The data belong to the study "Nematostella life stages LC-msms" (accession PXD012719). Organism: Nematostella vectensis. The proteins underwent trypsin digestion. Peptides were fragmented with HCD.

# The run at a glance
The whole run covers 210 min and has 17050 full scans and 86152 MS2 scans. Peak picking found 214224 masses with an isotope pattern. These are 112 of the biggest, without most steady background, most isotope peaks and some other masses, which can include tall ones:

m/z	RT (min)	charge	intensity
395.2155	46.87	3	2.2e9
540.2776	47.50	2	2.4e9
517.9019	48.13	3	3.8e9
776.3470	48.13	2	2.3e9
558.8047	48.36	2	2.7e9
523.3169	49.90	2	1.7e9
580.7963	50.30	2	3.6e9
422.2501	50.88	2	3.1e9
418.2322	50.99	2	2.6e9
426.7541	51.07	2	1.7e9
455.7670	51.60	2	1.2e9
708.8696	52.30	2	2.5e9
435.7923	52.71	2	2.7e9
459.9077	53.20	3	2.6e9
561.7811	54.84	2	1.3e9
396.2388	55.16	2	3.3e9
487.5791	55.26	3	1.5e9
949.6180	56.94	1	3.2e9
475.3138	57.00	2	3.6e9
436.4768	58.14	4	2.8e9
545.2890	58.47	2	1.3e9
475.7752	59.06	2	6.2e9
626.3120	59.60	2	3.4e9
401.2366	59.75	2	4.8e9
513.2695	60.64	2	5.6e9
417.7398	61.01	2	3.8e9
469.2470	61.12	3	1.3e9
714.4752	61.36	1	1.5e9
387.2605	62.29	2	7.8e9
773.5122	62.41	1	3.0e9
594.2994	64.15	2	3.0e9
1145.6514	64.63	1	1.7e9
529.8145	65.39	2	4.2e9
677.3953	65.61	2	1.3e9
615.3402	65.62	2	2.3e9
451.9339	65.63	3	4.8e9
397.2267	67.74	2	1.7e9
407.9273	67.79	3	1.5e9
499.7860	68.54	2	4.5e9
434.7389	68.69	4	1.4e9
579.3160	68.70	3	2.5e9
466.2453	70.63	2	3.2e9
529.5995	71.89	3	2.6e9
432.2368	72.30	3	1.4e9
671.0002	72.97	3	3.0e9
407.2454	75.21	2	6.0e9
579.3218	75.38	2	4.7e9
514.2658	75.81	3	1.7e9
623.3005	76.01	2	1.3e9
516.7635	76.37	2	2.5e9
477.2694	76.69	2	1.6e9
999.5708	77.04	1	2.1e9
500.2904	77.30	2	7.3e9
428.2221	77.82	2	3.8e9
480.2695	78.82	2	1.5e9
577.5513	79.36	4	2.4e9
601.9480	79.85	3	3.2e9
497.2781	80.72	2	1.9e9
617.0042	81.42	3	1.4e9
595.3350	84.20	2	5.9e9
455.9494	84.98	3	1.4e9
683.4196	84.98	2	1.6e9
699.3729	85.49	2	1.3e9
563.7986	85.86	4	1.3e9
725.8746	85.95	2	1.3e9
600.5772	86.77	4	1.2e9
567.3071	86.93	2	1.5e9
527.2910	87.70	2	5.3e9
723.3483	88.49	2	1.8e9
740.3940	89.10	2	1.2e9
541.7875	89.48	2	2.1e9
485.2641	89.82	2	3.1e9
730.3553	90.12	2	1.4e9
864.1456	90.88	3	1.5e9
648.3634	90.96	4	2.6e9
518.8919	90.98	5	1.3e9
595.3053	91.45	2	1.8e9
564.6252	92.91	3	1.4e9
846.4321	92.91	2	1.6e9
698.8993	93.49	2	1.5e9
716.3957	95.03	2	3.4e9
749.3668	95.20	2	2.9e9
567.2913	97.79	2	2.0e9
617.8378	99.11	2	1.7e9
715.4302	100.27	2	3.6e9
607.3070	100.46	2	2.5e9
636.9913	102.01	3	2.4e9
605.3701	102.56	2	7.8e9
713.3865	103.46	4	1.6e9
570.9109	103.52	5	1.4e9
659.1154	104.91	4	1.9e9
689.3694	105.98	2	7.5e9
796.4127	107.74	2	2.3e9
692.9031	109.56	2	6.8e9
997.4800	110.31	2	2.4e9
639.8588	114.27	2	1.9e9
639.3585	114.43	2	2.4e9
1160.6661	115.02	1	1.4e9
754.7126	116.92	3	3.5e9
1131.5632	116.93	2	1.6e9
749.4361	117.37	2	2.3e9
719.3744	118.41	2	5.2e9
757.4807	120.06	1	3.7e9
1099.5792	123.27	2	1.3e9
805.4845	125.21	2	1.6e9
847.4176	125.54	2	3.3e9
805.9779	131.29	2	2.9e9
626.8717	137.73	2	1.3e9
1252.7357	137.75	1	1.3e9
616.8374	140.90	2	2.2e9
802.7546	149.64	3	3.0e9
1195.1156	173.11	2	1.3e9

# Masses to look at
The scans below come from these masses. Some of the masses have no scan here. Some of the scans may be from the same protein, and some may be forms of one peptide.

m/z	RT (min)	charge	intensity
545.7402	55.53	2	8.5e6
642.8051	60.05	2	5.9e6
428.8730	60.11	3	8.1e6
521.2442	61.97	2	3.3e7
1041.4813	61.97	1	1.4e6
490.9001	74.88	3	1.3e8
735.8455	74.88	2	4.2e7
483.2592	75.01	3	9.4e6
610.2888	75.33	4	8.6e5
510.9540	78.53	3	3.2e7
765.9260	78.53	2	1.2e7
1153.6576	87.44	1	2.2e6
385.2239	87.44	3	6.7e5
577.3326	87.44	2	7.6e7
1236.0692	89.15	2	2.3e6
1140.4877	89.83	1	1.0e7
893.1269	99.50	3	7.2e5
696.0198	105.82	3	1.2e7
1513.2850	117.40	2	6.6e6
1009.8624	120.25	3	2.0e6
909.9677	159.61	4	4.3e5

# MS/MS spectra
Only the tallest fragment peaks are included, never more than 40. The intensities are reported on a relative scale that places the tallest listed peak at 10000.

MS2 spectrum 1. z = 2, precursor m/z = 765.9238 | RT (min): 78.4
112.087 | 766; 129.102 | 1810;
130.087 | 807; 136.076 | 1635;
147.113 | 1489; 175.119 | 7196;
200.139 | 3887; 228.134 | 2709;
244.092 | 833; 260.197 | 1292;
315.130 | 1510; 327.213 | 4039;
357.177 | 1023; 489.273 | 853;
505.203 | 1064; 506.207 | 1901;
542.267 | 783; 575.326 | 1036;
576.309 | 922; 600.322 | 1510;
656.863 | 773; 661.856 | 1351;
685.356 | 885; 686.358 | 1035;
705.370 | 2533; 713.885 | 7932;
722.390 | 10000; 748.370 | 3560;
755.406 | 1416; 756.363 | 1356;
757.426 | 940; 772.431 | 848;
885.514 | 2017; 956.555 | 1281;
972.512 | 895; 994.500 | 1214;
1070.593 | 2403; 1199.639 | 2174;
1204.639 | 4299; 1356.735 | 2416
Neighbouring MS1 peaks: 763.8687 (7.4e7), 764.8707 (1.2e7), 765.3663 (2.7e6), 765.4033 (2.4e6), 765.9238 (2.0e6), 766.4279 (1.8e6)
Annotation: y1 at 175.119; y8 at 994.500; y10 at 1204.639; b3 at 327.213; b12 at 1356.735; y4-NH3 at 505.203; imm(R-NH3) at 112.087; imm(Y) at 136.076
Interpretation: VARPLPVYIMTDR (confidence 0.90)

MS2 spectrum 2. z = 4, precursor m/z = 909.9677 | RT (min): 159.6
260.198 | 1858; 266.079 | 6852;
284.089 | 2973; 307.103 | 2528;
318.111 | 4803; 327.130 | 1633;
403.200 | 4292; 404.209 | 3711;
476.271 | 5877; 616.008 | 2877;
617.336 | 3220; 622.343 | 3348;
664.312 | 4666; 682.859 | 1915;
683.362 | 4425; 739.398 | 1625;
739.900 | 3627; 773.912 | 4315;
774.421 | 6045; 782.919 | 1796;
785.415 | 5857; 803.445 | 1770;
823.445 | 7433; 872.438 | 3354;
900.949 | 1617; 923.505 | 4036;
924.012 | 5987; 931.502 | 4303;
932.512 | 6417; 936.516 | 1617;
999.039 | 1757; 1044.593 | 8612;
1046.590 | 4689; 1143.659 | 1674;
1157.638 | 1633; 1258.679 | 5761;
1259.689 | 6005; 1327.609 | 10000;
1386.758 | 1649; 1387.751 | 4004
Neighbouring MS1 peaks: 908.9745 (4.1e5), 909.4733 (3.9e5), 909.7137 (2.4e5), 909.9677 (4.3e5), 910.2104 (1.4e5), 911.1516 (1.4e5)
Annotation: y4 at 404.209; y6 at 617.336; y8 at 785.415; y9 at 872.438; y13 at 1327.609; y13^2+ at 664.312; b11^2+ at 682.859; b12^2+ at 739.398; b13^2+ at 782.919; b16^2+ at 932.512; b13-H2O^2+ at 773.912; b13-NH3^2+ at 774.421; b14-H2O^2+ at 823.445; b16-H2O^2+ at 923.505; b16-NH3^2+ at 924.012; internal PND at 327.130; internal SMLA at 403.200; b11^2+ isotope at 683.362; b12^2+ isotope at 739.900
Interpretation: WRPIHTVETIMLSVISMLAEPNDESPANVDAAK at M+2 (confidence 0.90)

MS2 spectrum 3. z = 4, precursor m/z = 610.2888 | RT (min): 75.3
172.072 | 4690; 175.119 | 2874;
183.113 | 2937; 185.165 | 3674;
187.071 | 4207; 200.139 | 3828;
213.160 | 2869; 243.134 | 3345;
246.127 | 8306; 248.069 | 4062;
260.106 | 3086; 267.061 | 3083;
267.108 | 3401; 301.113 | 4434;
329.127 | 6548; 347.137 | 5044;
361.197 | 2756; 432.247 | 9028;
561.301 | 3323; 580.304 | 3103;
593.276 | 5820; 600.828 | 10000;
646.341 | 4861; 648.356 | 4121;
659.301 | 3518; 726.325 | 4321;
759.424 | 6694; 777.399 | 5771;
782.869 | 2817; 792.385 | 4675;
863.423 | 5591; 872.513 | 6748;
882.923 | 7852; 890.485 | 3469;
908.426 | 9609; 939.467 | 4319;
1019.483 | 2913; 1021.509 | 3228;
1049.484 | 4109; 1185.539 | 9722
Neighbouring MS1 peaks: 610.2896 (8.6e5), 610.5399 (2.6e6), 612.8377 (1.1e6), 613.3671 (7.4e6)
Annotation: y5 at 659.301; y10 at 1185.539; y10^2+ at 593.276; y12^2+ at 726.325; y13^2+ at 782.869; y15^2+ at 882.923; y16^2+ at 939.467; y17^2+ at 1019.483; b2 at 172.072; b3 at 301.113
Interpretation: NGEVC(+57.02)ISILHEPGEDKYGYEK at M+1 (confidence 0.90)

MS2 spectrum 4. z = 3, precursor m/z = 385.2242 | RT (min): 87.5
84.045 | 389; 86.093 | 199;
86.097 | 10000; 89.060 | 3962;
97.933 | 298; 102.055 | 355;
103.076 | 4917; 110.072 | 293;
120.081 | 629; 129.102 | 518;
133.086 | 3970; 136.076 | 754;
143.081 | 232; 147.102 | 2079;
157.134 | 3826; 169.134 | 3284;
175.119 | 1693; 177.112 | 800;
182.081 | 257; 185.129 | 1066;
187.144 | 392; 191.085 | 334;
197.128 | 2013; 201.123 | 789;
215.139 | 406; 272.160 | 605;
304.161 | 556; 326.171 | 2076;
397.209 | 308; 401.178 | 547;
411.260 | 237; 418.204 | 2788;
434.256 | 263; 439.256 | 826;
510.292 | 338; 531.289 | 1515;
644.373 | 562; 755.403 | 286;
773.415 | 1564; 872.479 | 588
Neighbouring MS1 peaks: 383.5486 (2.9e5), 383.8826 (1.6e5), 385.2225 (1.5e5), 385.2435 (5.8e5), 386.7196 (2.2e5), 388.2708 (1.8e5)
Annotation: y1 at 175.119; y2 at 304.161; y3 at 418.204; y4 at 531.289; y5 at 644.373; y6 at 773.415; y7 at 872.479; b2 at 185.129; b5 at 510.292; y3-NH3 at 401.178; y6-H2O at 755.403; a2 at 157.134; internal PV-CO at 169.134; internal PV at 197.128; internal PVE at 326.171; internal LPVE at 439.256; imm(E-H2O) at 84.045; imm(L/I) at 86.097; imm(E) at 102.055
Interpretation: ALPVEILNER (confidence 0.99)

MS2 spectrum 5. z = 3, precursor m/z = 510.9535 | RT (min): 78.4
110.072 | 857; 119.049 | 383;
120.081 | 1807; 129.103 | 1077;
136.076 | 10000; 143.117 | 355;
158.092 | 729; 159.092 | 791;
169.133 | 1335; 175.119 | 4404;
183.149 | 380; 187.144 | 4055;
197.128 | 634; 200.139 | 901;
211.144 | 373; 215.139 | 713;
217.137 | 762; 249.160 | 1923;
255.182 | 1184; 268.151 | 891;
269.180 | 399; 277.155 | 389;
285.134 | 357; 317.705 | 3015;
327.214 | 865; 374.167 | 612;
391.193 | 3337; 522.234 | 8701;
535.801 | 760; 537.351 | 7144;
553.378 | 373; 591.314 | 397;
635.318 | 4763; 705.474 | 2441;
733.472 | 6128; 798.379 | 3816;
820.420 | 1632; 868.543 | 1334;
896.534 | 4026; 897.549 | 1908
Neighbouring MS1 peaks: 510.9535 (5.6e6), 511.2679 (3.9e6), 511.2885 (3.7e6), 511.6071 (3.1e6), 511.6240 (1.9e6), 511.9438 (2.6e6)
Annotation: y1 at 175.119; y3 at 391.193; y4 at 522.234; y5 at 635.318; y6 at 798.379; b3 at 327.214; b5 at 537.351; b5^2+ at 269.180; b6^2+ at 317.705; b7 at 733.472; b8 at 896.534; y1-NH3 at 158.092; y3-NH3 at 374.167; a2 at 143.117; a7 at 705.474; a8 at 868.543; internal PV-CO at 169.133; internal PL-CO at 183.149; internal PV at 197.128; internal PL at 211.144; internal YI-CO at 249.160; internal YI at 277.155; imm(Y) at 136.076
Interpretation: VARPLPVYIMTDR (confidence 0.99)

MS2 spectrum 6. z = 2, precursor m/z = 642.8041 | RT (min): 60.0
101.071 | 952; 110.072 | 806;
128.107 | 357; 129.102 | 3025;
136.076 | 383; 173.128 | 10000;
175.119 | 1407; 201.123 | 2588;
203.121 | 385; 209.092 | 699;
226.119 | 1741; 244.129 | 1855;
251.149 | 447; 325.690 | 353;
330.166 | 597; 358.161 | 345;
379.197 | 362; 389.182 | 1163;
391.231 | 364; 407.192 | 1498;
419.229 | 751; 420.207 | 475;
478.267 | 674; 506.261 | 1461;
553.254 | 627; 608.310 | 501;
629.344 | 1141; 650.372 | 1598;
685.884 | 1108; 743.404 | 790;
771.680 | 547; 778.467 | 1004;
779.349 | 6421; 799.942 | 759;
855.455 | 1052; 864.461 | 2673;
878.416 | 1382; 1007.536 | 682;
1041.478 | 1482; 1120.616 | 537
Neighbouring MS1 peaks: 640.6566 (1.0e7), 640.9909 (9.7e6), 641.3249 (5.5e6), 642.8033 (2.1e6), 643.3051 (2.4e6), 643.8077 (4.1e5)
Annotation: y1 at 175.119; y4 at 553.254; y6 at 779.349; y7 at 878.416; y8 at 1041.478; b2 at 244.129; b3 at 407.192; b4 at 506.261; b2-H2O at 226.119; b3-H2O at 389.182; a3 at 379.197; a4 at 478.267; internal KYV at 391.231; imm(Y) at 136.076
Interpretation: DKYVPEFAC(+57.02)R (confidence 0.99)

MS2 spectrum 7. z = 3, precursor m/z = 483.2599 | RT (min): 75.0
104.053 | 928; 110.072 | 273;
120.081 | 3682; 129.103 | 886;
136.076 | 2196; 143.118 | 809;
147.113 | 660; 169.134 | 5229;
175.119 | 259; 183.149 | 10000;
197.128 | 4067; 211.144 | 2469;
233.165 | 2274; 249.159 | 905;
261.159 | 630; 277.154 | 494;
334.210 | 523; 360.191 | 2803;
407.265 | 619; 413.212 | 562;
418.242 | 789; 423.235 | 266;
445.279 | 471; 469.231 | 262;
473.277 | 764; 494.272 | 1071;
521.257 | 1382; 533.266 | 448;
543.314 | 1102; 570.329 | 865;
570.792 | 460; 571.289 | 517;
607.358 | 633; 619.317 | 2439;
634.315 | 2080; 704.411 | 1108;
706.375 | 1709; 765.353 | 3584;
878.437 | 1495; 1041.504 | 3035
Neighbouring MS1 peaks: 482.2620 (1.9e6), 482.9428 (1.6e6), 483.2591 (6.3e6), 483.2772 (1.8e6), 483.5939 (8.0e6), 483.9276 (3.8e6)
Annotation: y1 at 147.113; y3 at 418.242; y4 at 533.266; y5 at 634.315; y6 at 765.353; y7 at 878.437; y8 at 1041.504; y8^2+ at 521.257; y9^2+ at 570.792; y10^2+ at 619.317; y10^3+ at 413.212; b2 at 211.144; b4 at 407.265; b5 at 570.329; y1-H2O at 129.103; a2 at 183.149; internal PV-CO at 169.134; internal PV at 197.128; internal YI-CO at 249.159; internal YI at 277.154; internal PVY at 360.191; internal LPVY at 473.277; imm(M) at 104.053; imm(Y) at 136.076; y9^2+ isotope at 571.289
Interpretation: PLPVYIMTDRDK (confidence 0.99)

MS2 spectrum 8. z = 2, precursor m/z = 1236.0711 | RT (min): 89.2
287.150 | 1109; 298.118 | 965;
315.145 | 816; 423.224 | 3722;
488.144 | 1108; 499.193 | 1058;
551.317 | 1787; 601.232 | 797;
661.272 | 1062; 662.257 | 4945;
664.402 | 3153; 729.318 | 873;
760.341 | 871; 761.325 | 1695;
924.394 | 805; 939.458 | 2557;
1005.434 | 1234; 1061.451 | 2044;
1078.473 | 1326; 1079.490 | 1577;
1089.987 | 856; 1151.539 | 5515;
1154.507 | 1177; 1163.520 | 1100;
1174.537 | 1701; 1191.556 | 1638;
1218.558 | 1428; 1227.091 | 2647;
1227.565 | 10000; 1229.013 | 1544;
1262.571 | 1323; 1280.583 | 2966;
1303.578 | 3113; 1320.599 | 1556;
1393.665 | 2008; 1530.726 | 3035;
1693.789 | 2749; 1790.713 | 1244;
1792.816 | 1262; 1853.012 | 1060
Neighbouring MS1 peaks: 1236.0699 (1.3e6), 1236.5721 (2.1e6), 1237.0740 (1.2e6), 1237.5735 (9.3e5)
Annotation: y3 at 423.224; y4 at 551.317; y5 at 664.402; y7 at 939.458; y9 at 1151.539; y10 at 1280.583; y11 at 1393.665; y12 at 1530.726; y13 at 1693.789; b2 at 315.145; b8 at 1078.473; b9 at 1191.556; b10 at 1320.599; y10-H2O at 1262.571; y18-NH3^2+ at 1163.520; b2-NH3 at 298.118; b4-NH3 at 499.193; b5-H2O at 661.272; b5-NH3 at 662.257; b6-H2O at 760.341; b6-NH3 at 761.325; b7-NH3 at 924.394; b8-NH3 at 1061.451; b9-NH3 at 1174.537; b10-NH3 at 1303.578; b14-NH3 at 1790.713; b17-NH3^2+ at 1089.987; b18-NH3^2+ at 1154.507; a2 at 287.150; parent-NH3^2+ at 1227.565; internal PDC(+57.02)D at 488.144; internal PDC(+57.02)DL at 601.232; internal PDC(+57.02)DLK at 729.318
Interpretation: QWSNYVYHIEPDC(+57.02)DLKFEK (confidence 0.99)

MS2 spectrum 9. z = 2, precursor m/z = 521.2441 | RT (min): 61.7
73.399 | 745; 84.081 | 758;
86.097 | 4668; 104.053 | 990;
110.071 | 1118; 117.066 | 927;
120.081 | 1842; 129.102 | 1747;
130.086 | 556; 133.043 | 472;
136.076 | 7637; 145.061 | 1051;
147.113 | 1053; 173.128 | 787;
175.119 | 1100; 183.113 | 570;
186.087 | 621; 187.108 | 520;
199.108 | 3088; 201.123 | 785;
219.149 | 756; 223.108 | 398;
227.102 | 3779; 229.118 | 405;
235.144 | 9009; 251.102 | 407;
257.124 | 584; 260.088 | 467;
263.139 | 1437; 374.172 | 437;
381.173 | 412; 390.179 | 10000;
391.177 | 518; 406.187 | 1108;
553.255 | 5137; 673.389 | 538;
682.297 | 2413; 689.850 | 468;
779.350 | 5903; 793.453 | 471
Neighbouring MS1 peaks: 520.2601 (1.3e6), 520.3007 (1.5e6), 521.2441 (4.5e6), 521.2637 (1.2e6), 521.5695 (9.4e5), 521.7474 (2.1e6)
Against scan 6, the neutral mass is about 243.12 Da lighter. The peaks in common include that scan's y1, y4 and y6. Moved by the same mass: scan 6's b4 to 263.139 (b2 here).
Annotation: y1 at 175.119; y3 at 406.187; y4 at 553.255; y5 at 682.297; y6 at 779.350; y6^2+ at 390.179; b2 at 263.139; y6-H2O^2+ at 381.173; a2 at 235.144; internal PE-CO at 199.108; internal PE at 227.102; internal PEF at 374.172; imm(F) at 120.081; imm(C(cam)) at 133.043; imm(Y) at 136.076
Interpretation: YVPEFAC(+57.02)R (confidence 0.99)

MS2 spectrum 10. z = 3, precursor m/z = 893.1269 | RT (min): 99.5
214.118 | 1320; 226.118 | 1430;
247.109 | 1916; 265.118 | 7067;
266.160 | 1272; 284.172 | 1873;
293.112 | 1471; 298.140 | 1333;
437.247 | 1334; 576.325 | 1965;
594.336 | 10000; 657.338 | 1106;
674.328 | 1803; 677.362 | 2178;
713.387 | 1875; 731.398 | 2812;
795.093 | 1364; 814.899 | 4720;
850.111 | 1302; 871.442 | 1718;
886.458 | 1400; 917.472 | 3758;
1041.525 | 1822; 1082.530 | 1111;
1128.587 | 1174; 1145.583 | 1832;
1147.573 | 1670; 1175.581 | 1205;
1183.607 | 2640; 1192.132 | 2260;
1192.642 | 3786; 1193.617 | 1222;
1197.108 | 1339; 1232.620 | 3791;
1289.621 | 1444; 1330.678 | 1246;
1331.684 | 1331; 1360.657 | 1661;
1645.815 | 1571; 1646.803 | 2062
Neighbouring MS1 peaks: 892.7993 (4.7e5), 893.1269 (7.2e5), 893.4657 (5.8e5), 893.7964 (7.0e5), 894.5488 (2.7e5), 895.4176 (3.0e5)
Annotation: y2 at 284.172; y5 at 594.336; y6 at 731.398; y7 at 917.472; y9 at 1145.583; y10 at 1232.620; y20^2+ at 1192.132; y20^3+ at 795.093; b2 at 293.112; b5 at 674.328; b10 at 1183.607; b11 at 1330.678; b14 at 1645.815; b17^2+ at 1041.525; y2-H2O at 266.160; b11-NH3^2+ at 657.338; b12-H2O^2+ at 713.387; b14-NH3^2+ at 814.899; b15-NH3^2+ at 871.442; a2 at 265.118; parent-H2O^3+ at 886.458; internal NV at 214.118; internal PQ at 226.118; internal PQRPP at 576.325; y20^2+ isotope at 1192.642; b11 isotope at 1331.684
Interpretation: EYPQRPPTLTFISDIWHPNVHK at M+2 (confidence 0.99)

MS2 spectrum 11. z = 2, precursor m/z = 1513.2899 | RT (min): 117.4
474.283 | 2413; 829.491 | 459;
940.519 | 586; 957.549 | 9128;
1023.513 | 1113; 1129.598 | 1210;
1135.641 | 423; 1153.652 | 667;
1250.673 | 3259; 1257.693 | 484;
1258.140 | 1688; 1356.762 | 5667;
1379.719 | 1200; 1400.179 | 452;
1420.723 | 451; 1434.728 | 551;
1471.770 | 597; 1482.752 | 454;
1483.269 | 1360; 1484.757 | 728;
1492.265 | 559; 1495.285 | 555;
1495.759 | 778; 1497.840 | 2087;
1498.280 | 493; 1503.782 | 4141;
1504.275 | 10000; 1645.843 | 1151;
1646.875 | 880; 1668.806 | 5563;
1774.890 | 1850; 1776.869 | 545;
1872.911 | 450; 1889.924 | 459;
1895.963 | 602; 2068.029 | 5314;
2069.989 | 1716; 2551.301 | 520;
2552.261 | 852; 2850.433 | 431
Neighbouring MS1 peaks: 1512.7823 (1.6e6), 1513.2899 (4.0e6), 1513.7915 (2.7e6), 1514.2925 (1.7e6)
Annotation: y3 at 474.283; y6 at 829.491; y7 at 957.549; y9 at 1129.598; y10 at 1257.693; y11 at 1356.762; y12 at 1471.770; y14 at 1645.843; y15 at 1774.890; y16 at 1889.924; y17^2+ at 1023.513; y21^2+ at 1258.140; y24^2+ at 1420.723; b10 at 1135.641; b11 at 1250.673; b12 at 1379.719; b15 at 1668.806; b17 at 1895.963; b19 at 2068.029; b23 at 2551.301; b25 at 2850.433; y7-NH3 at 940.519; y16-NH3 at 1872.911; parent-H2O^2+ at 1503.782; parent-NH3^2+ at 1504.275
Interpretation: ALPVEILNERDESSDVKGDQLIEWLR at M+1 (confidence 0.99)

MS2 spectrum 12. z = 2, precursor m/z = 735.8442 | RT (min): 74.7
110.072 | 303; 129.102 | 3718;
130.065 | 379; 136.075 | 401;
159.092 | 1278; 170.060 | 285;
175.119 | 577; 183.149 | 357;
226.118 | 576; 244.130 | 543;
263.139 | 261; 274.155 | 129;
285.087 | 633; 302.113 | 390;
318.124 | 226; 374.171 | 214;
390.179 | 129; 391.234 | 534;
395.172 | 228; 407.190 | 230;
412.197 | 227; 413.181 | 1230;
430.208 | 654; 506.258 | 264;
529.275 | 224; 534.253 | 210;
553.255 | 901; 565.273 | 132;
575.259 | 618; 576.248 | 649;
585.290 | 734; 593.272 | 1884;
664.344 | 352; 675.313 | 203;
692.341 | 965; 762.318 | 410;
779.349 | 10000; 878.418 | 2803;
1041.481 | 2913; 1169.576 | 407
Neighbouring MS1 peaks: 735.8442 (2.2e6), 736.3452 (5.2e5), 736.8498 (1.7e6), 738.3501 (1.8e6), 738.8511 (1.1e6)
Compared with scan 6, this peptide measures about 186.08 Da heavier. Shared peaks include that scan's y1, y4, y6, y7 and y8. Moved by the same mass: scan 6's b2 to 430.208 (b3 here), b3 to 593.272 (b4 here), b4 to 692.341 (b5 here).
Annotation: y1 at 175.119; y4 at 553.255; y6 at 779.349; y6^2+ at 390.179; y7 at 878.418; y8 at 1041.481; y9 at 1169.576; y9^2+ at 585.290; b2 at 302.113; b3 at 430.208; b4 at 593.272; b5 at 692.341; y2-NH3 at 318.124; y6-NH3 at 762.318; b3-H2O at 412.197; b3-NH3 at 413.181; b4-H2O at 575.259; b4-NH3 at 576.248; b5-NH3 at 675.313; a4 at 565.273; a5 at 664.344; internal DK at 244.130; internal YV at 263.139; internal PEF at 374.171; internal KYV at 391.234; internal DKY at 407.190; internal DKYV at 506.258; imm(Y) at 136.075; imm(W) at 159.092
Interpretation: WDKYVPEFAC(+57.02)R (confidence 0.99)

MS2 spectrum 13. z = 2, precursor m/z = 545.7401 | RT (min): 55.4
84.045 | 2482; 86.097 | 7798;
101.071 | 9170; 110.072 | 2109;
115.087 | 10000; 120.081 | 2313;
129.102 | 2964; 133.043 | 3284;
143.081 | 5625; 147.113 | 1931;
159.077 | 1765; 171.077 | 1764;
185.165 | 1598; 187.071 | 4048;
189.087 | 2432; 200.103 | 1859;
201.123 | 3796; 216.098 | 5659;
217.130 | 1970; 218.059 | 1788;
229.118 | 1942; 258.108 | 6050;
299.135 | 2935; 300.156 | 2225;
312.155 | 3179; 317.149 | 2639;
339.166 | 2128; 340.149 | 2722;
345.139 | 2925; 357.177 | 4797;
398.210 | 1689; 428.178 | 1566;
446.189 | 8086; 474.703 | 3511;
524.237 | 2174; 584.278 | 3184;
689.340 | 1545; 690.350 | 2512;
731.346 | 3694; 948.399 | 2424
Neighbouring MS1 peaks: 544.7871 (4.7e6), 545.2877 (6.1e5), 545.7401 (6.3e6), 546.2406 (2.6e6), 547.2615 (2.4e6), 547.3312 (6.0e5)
Annotation: y1 at 147.113; y3 at 398.210; y5 at 584.278; y6 at 731.346; y7^2+ at 446.189; y8 at 948.399; y8^2+ at 474.703; b1 at 143.081; b2 at 200.103; y1-H2O at 129.102; a1 at 115.087; imm(H) at 110.072; imm(F) at 120.081; imm(C(cam)) at 133.043
Interpretation: (+43.01)-VGC(+57.02)FADNHK (confidence 0.80)

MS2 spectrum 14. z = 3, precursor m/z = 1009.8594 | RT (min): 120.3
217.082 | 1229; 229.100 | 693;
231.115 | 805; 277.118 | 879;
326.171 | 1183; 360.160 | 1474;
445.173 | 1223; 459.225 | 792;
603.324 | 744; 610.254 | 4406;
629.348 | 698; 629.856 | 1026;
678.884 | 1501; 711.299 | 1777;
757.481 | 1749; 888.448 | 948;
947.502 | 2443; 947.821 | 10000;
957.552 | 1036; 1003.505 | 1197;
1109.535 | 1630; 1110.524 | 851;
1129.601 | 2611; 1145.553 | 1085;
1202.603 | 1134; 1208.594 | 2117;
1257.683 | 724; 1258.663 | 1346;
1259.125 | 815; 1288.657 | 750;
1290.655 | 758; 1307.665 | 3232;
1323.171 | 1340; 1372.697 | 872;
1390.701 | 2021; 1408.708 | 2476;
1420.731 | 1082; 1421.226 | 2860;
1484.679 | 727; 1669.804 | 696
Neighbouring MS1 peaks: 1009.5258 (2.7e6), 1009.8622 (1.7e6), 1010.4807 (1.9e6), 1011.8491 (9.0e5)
Annotation: y4 at 603.324; y7 at 957.552; y9 at 1129.601; y10 at 1257.683; y10^2+ at 629.348; y11^2+ at 678.884; y19^2+ at 1145.553; y22^2+ at 1323.171; y23^2+ at 1372.697; y24^2+ at 1421.226; b15 at 1669.804; parent-NH3^3+ at 1003.505; internal PVE at 326.171
Interpretation: ALPVEILN(+0.98)ERDESSDVKGDQLIEWLR at M+2 (confidence 0.90)

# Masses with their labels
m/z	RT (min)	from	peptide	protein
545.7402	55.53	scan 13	(+43.01)-VGC(+57.02)FADNHK (uncertain)	Uncharacterized protein (A7S8B2), if the peptide is right
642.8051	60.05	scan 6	DKYVPEFAC(+57.02)R	Uncharacterized protein (A7S8B2)
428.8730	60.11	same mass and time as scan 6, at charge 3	DKYVPEFAC(+57.02)R	Uncharacterized protein (A7S8B2)
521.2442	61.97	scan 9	YVPEFAC(+57.02)R	Uncharacterized protein (A7S8B2)
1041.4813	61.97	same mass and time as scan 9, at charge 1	YVPEFAC(+57.02)R	Uncharacterized protein (A7S8B2)
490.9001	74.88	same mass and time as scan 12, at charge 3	WDKYVPEFAC(+57.02)R	Uncharacterized protein (A7S8B2)
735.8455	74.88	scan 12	WDKYVPEFAC(+57.02)R	Uncharacterized protein (A7S8B2)
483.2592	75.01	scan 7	PLPVYIMTDRDK	Uncharacterized protein (A7S8B2)
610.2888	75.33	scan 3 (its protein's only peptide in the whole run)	NGEVC(+57.02)ISILHEPGEDKYGYEK at M+1	E2 ubiquitin-conjugating enzyme (A7S8Q9) (rests on one peptide)
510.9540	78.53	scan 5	VARPLPVYIMTDR	Uncharacterized protein (A7S8B2)
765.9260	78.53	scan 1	VARPLPVYIMTDR	Uncharacterized protein (A7S8B2)
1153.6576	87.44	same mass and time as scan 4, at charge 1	ALPVEILNER	Uncharacterized protein (A7S8B2)
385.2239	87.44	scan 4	ALPVEILNER	Uncharacterized protein (A7S8B2)
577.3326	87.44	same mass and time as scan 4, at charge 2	ALPVEILNER	Uncharacterized protein (A7S8B2)
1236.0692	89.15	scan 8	QWSNYVYHIEPDC(+57.02)DLKFEK	Uncharacterized protein (A7S8B2)
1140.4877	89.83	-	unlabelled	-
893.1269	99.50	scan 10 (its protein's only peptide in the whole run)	EYPQRPPTLTFISDIWHPNVHK at M+2	E2 ubiquitin-conjugating enzyme (A7S8Q9) (rests on one peptide)
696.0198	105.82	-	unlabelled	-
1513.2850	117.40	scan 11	ALPVEILNERDESSDVKGDQLIEWLR at M+1	Uncharacterized protein (A7S8B2)
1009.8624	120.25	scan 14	ALPVEILN(+0.98)ERDESSDVKGDQLIEWLR at M+2	Uncharacterized protein (A7S8B2)
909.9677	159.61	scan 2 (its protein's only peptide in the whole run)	WRPIHTVETIMLSVISMLAEPNDESPANVDAAK at M+2	E2 ubiquitin-conjugating enzyme (A7S8Q9) (rests on one peptide)

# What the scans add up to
- Scans 1, 4, 5, 6, 7, 8, 9, 11, 12 and 14: 8 peptides of Uncharacterized protein (NEMVEDRAFT_v1g243529, A7S8B2). These scans cover residues 85-121, 188-206 and 216-230 of its 361 residues. Scan 13 may belong here too.
- Scans 2, 3 and 10: 3 peptides of E2 ubiquitin-conjugating enzyme (NEMVEDRAFT_v1g167818, A7S8Q9). These scans cover residues 65-107 and 112-144 of its 168 residues.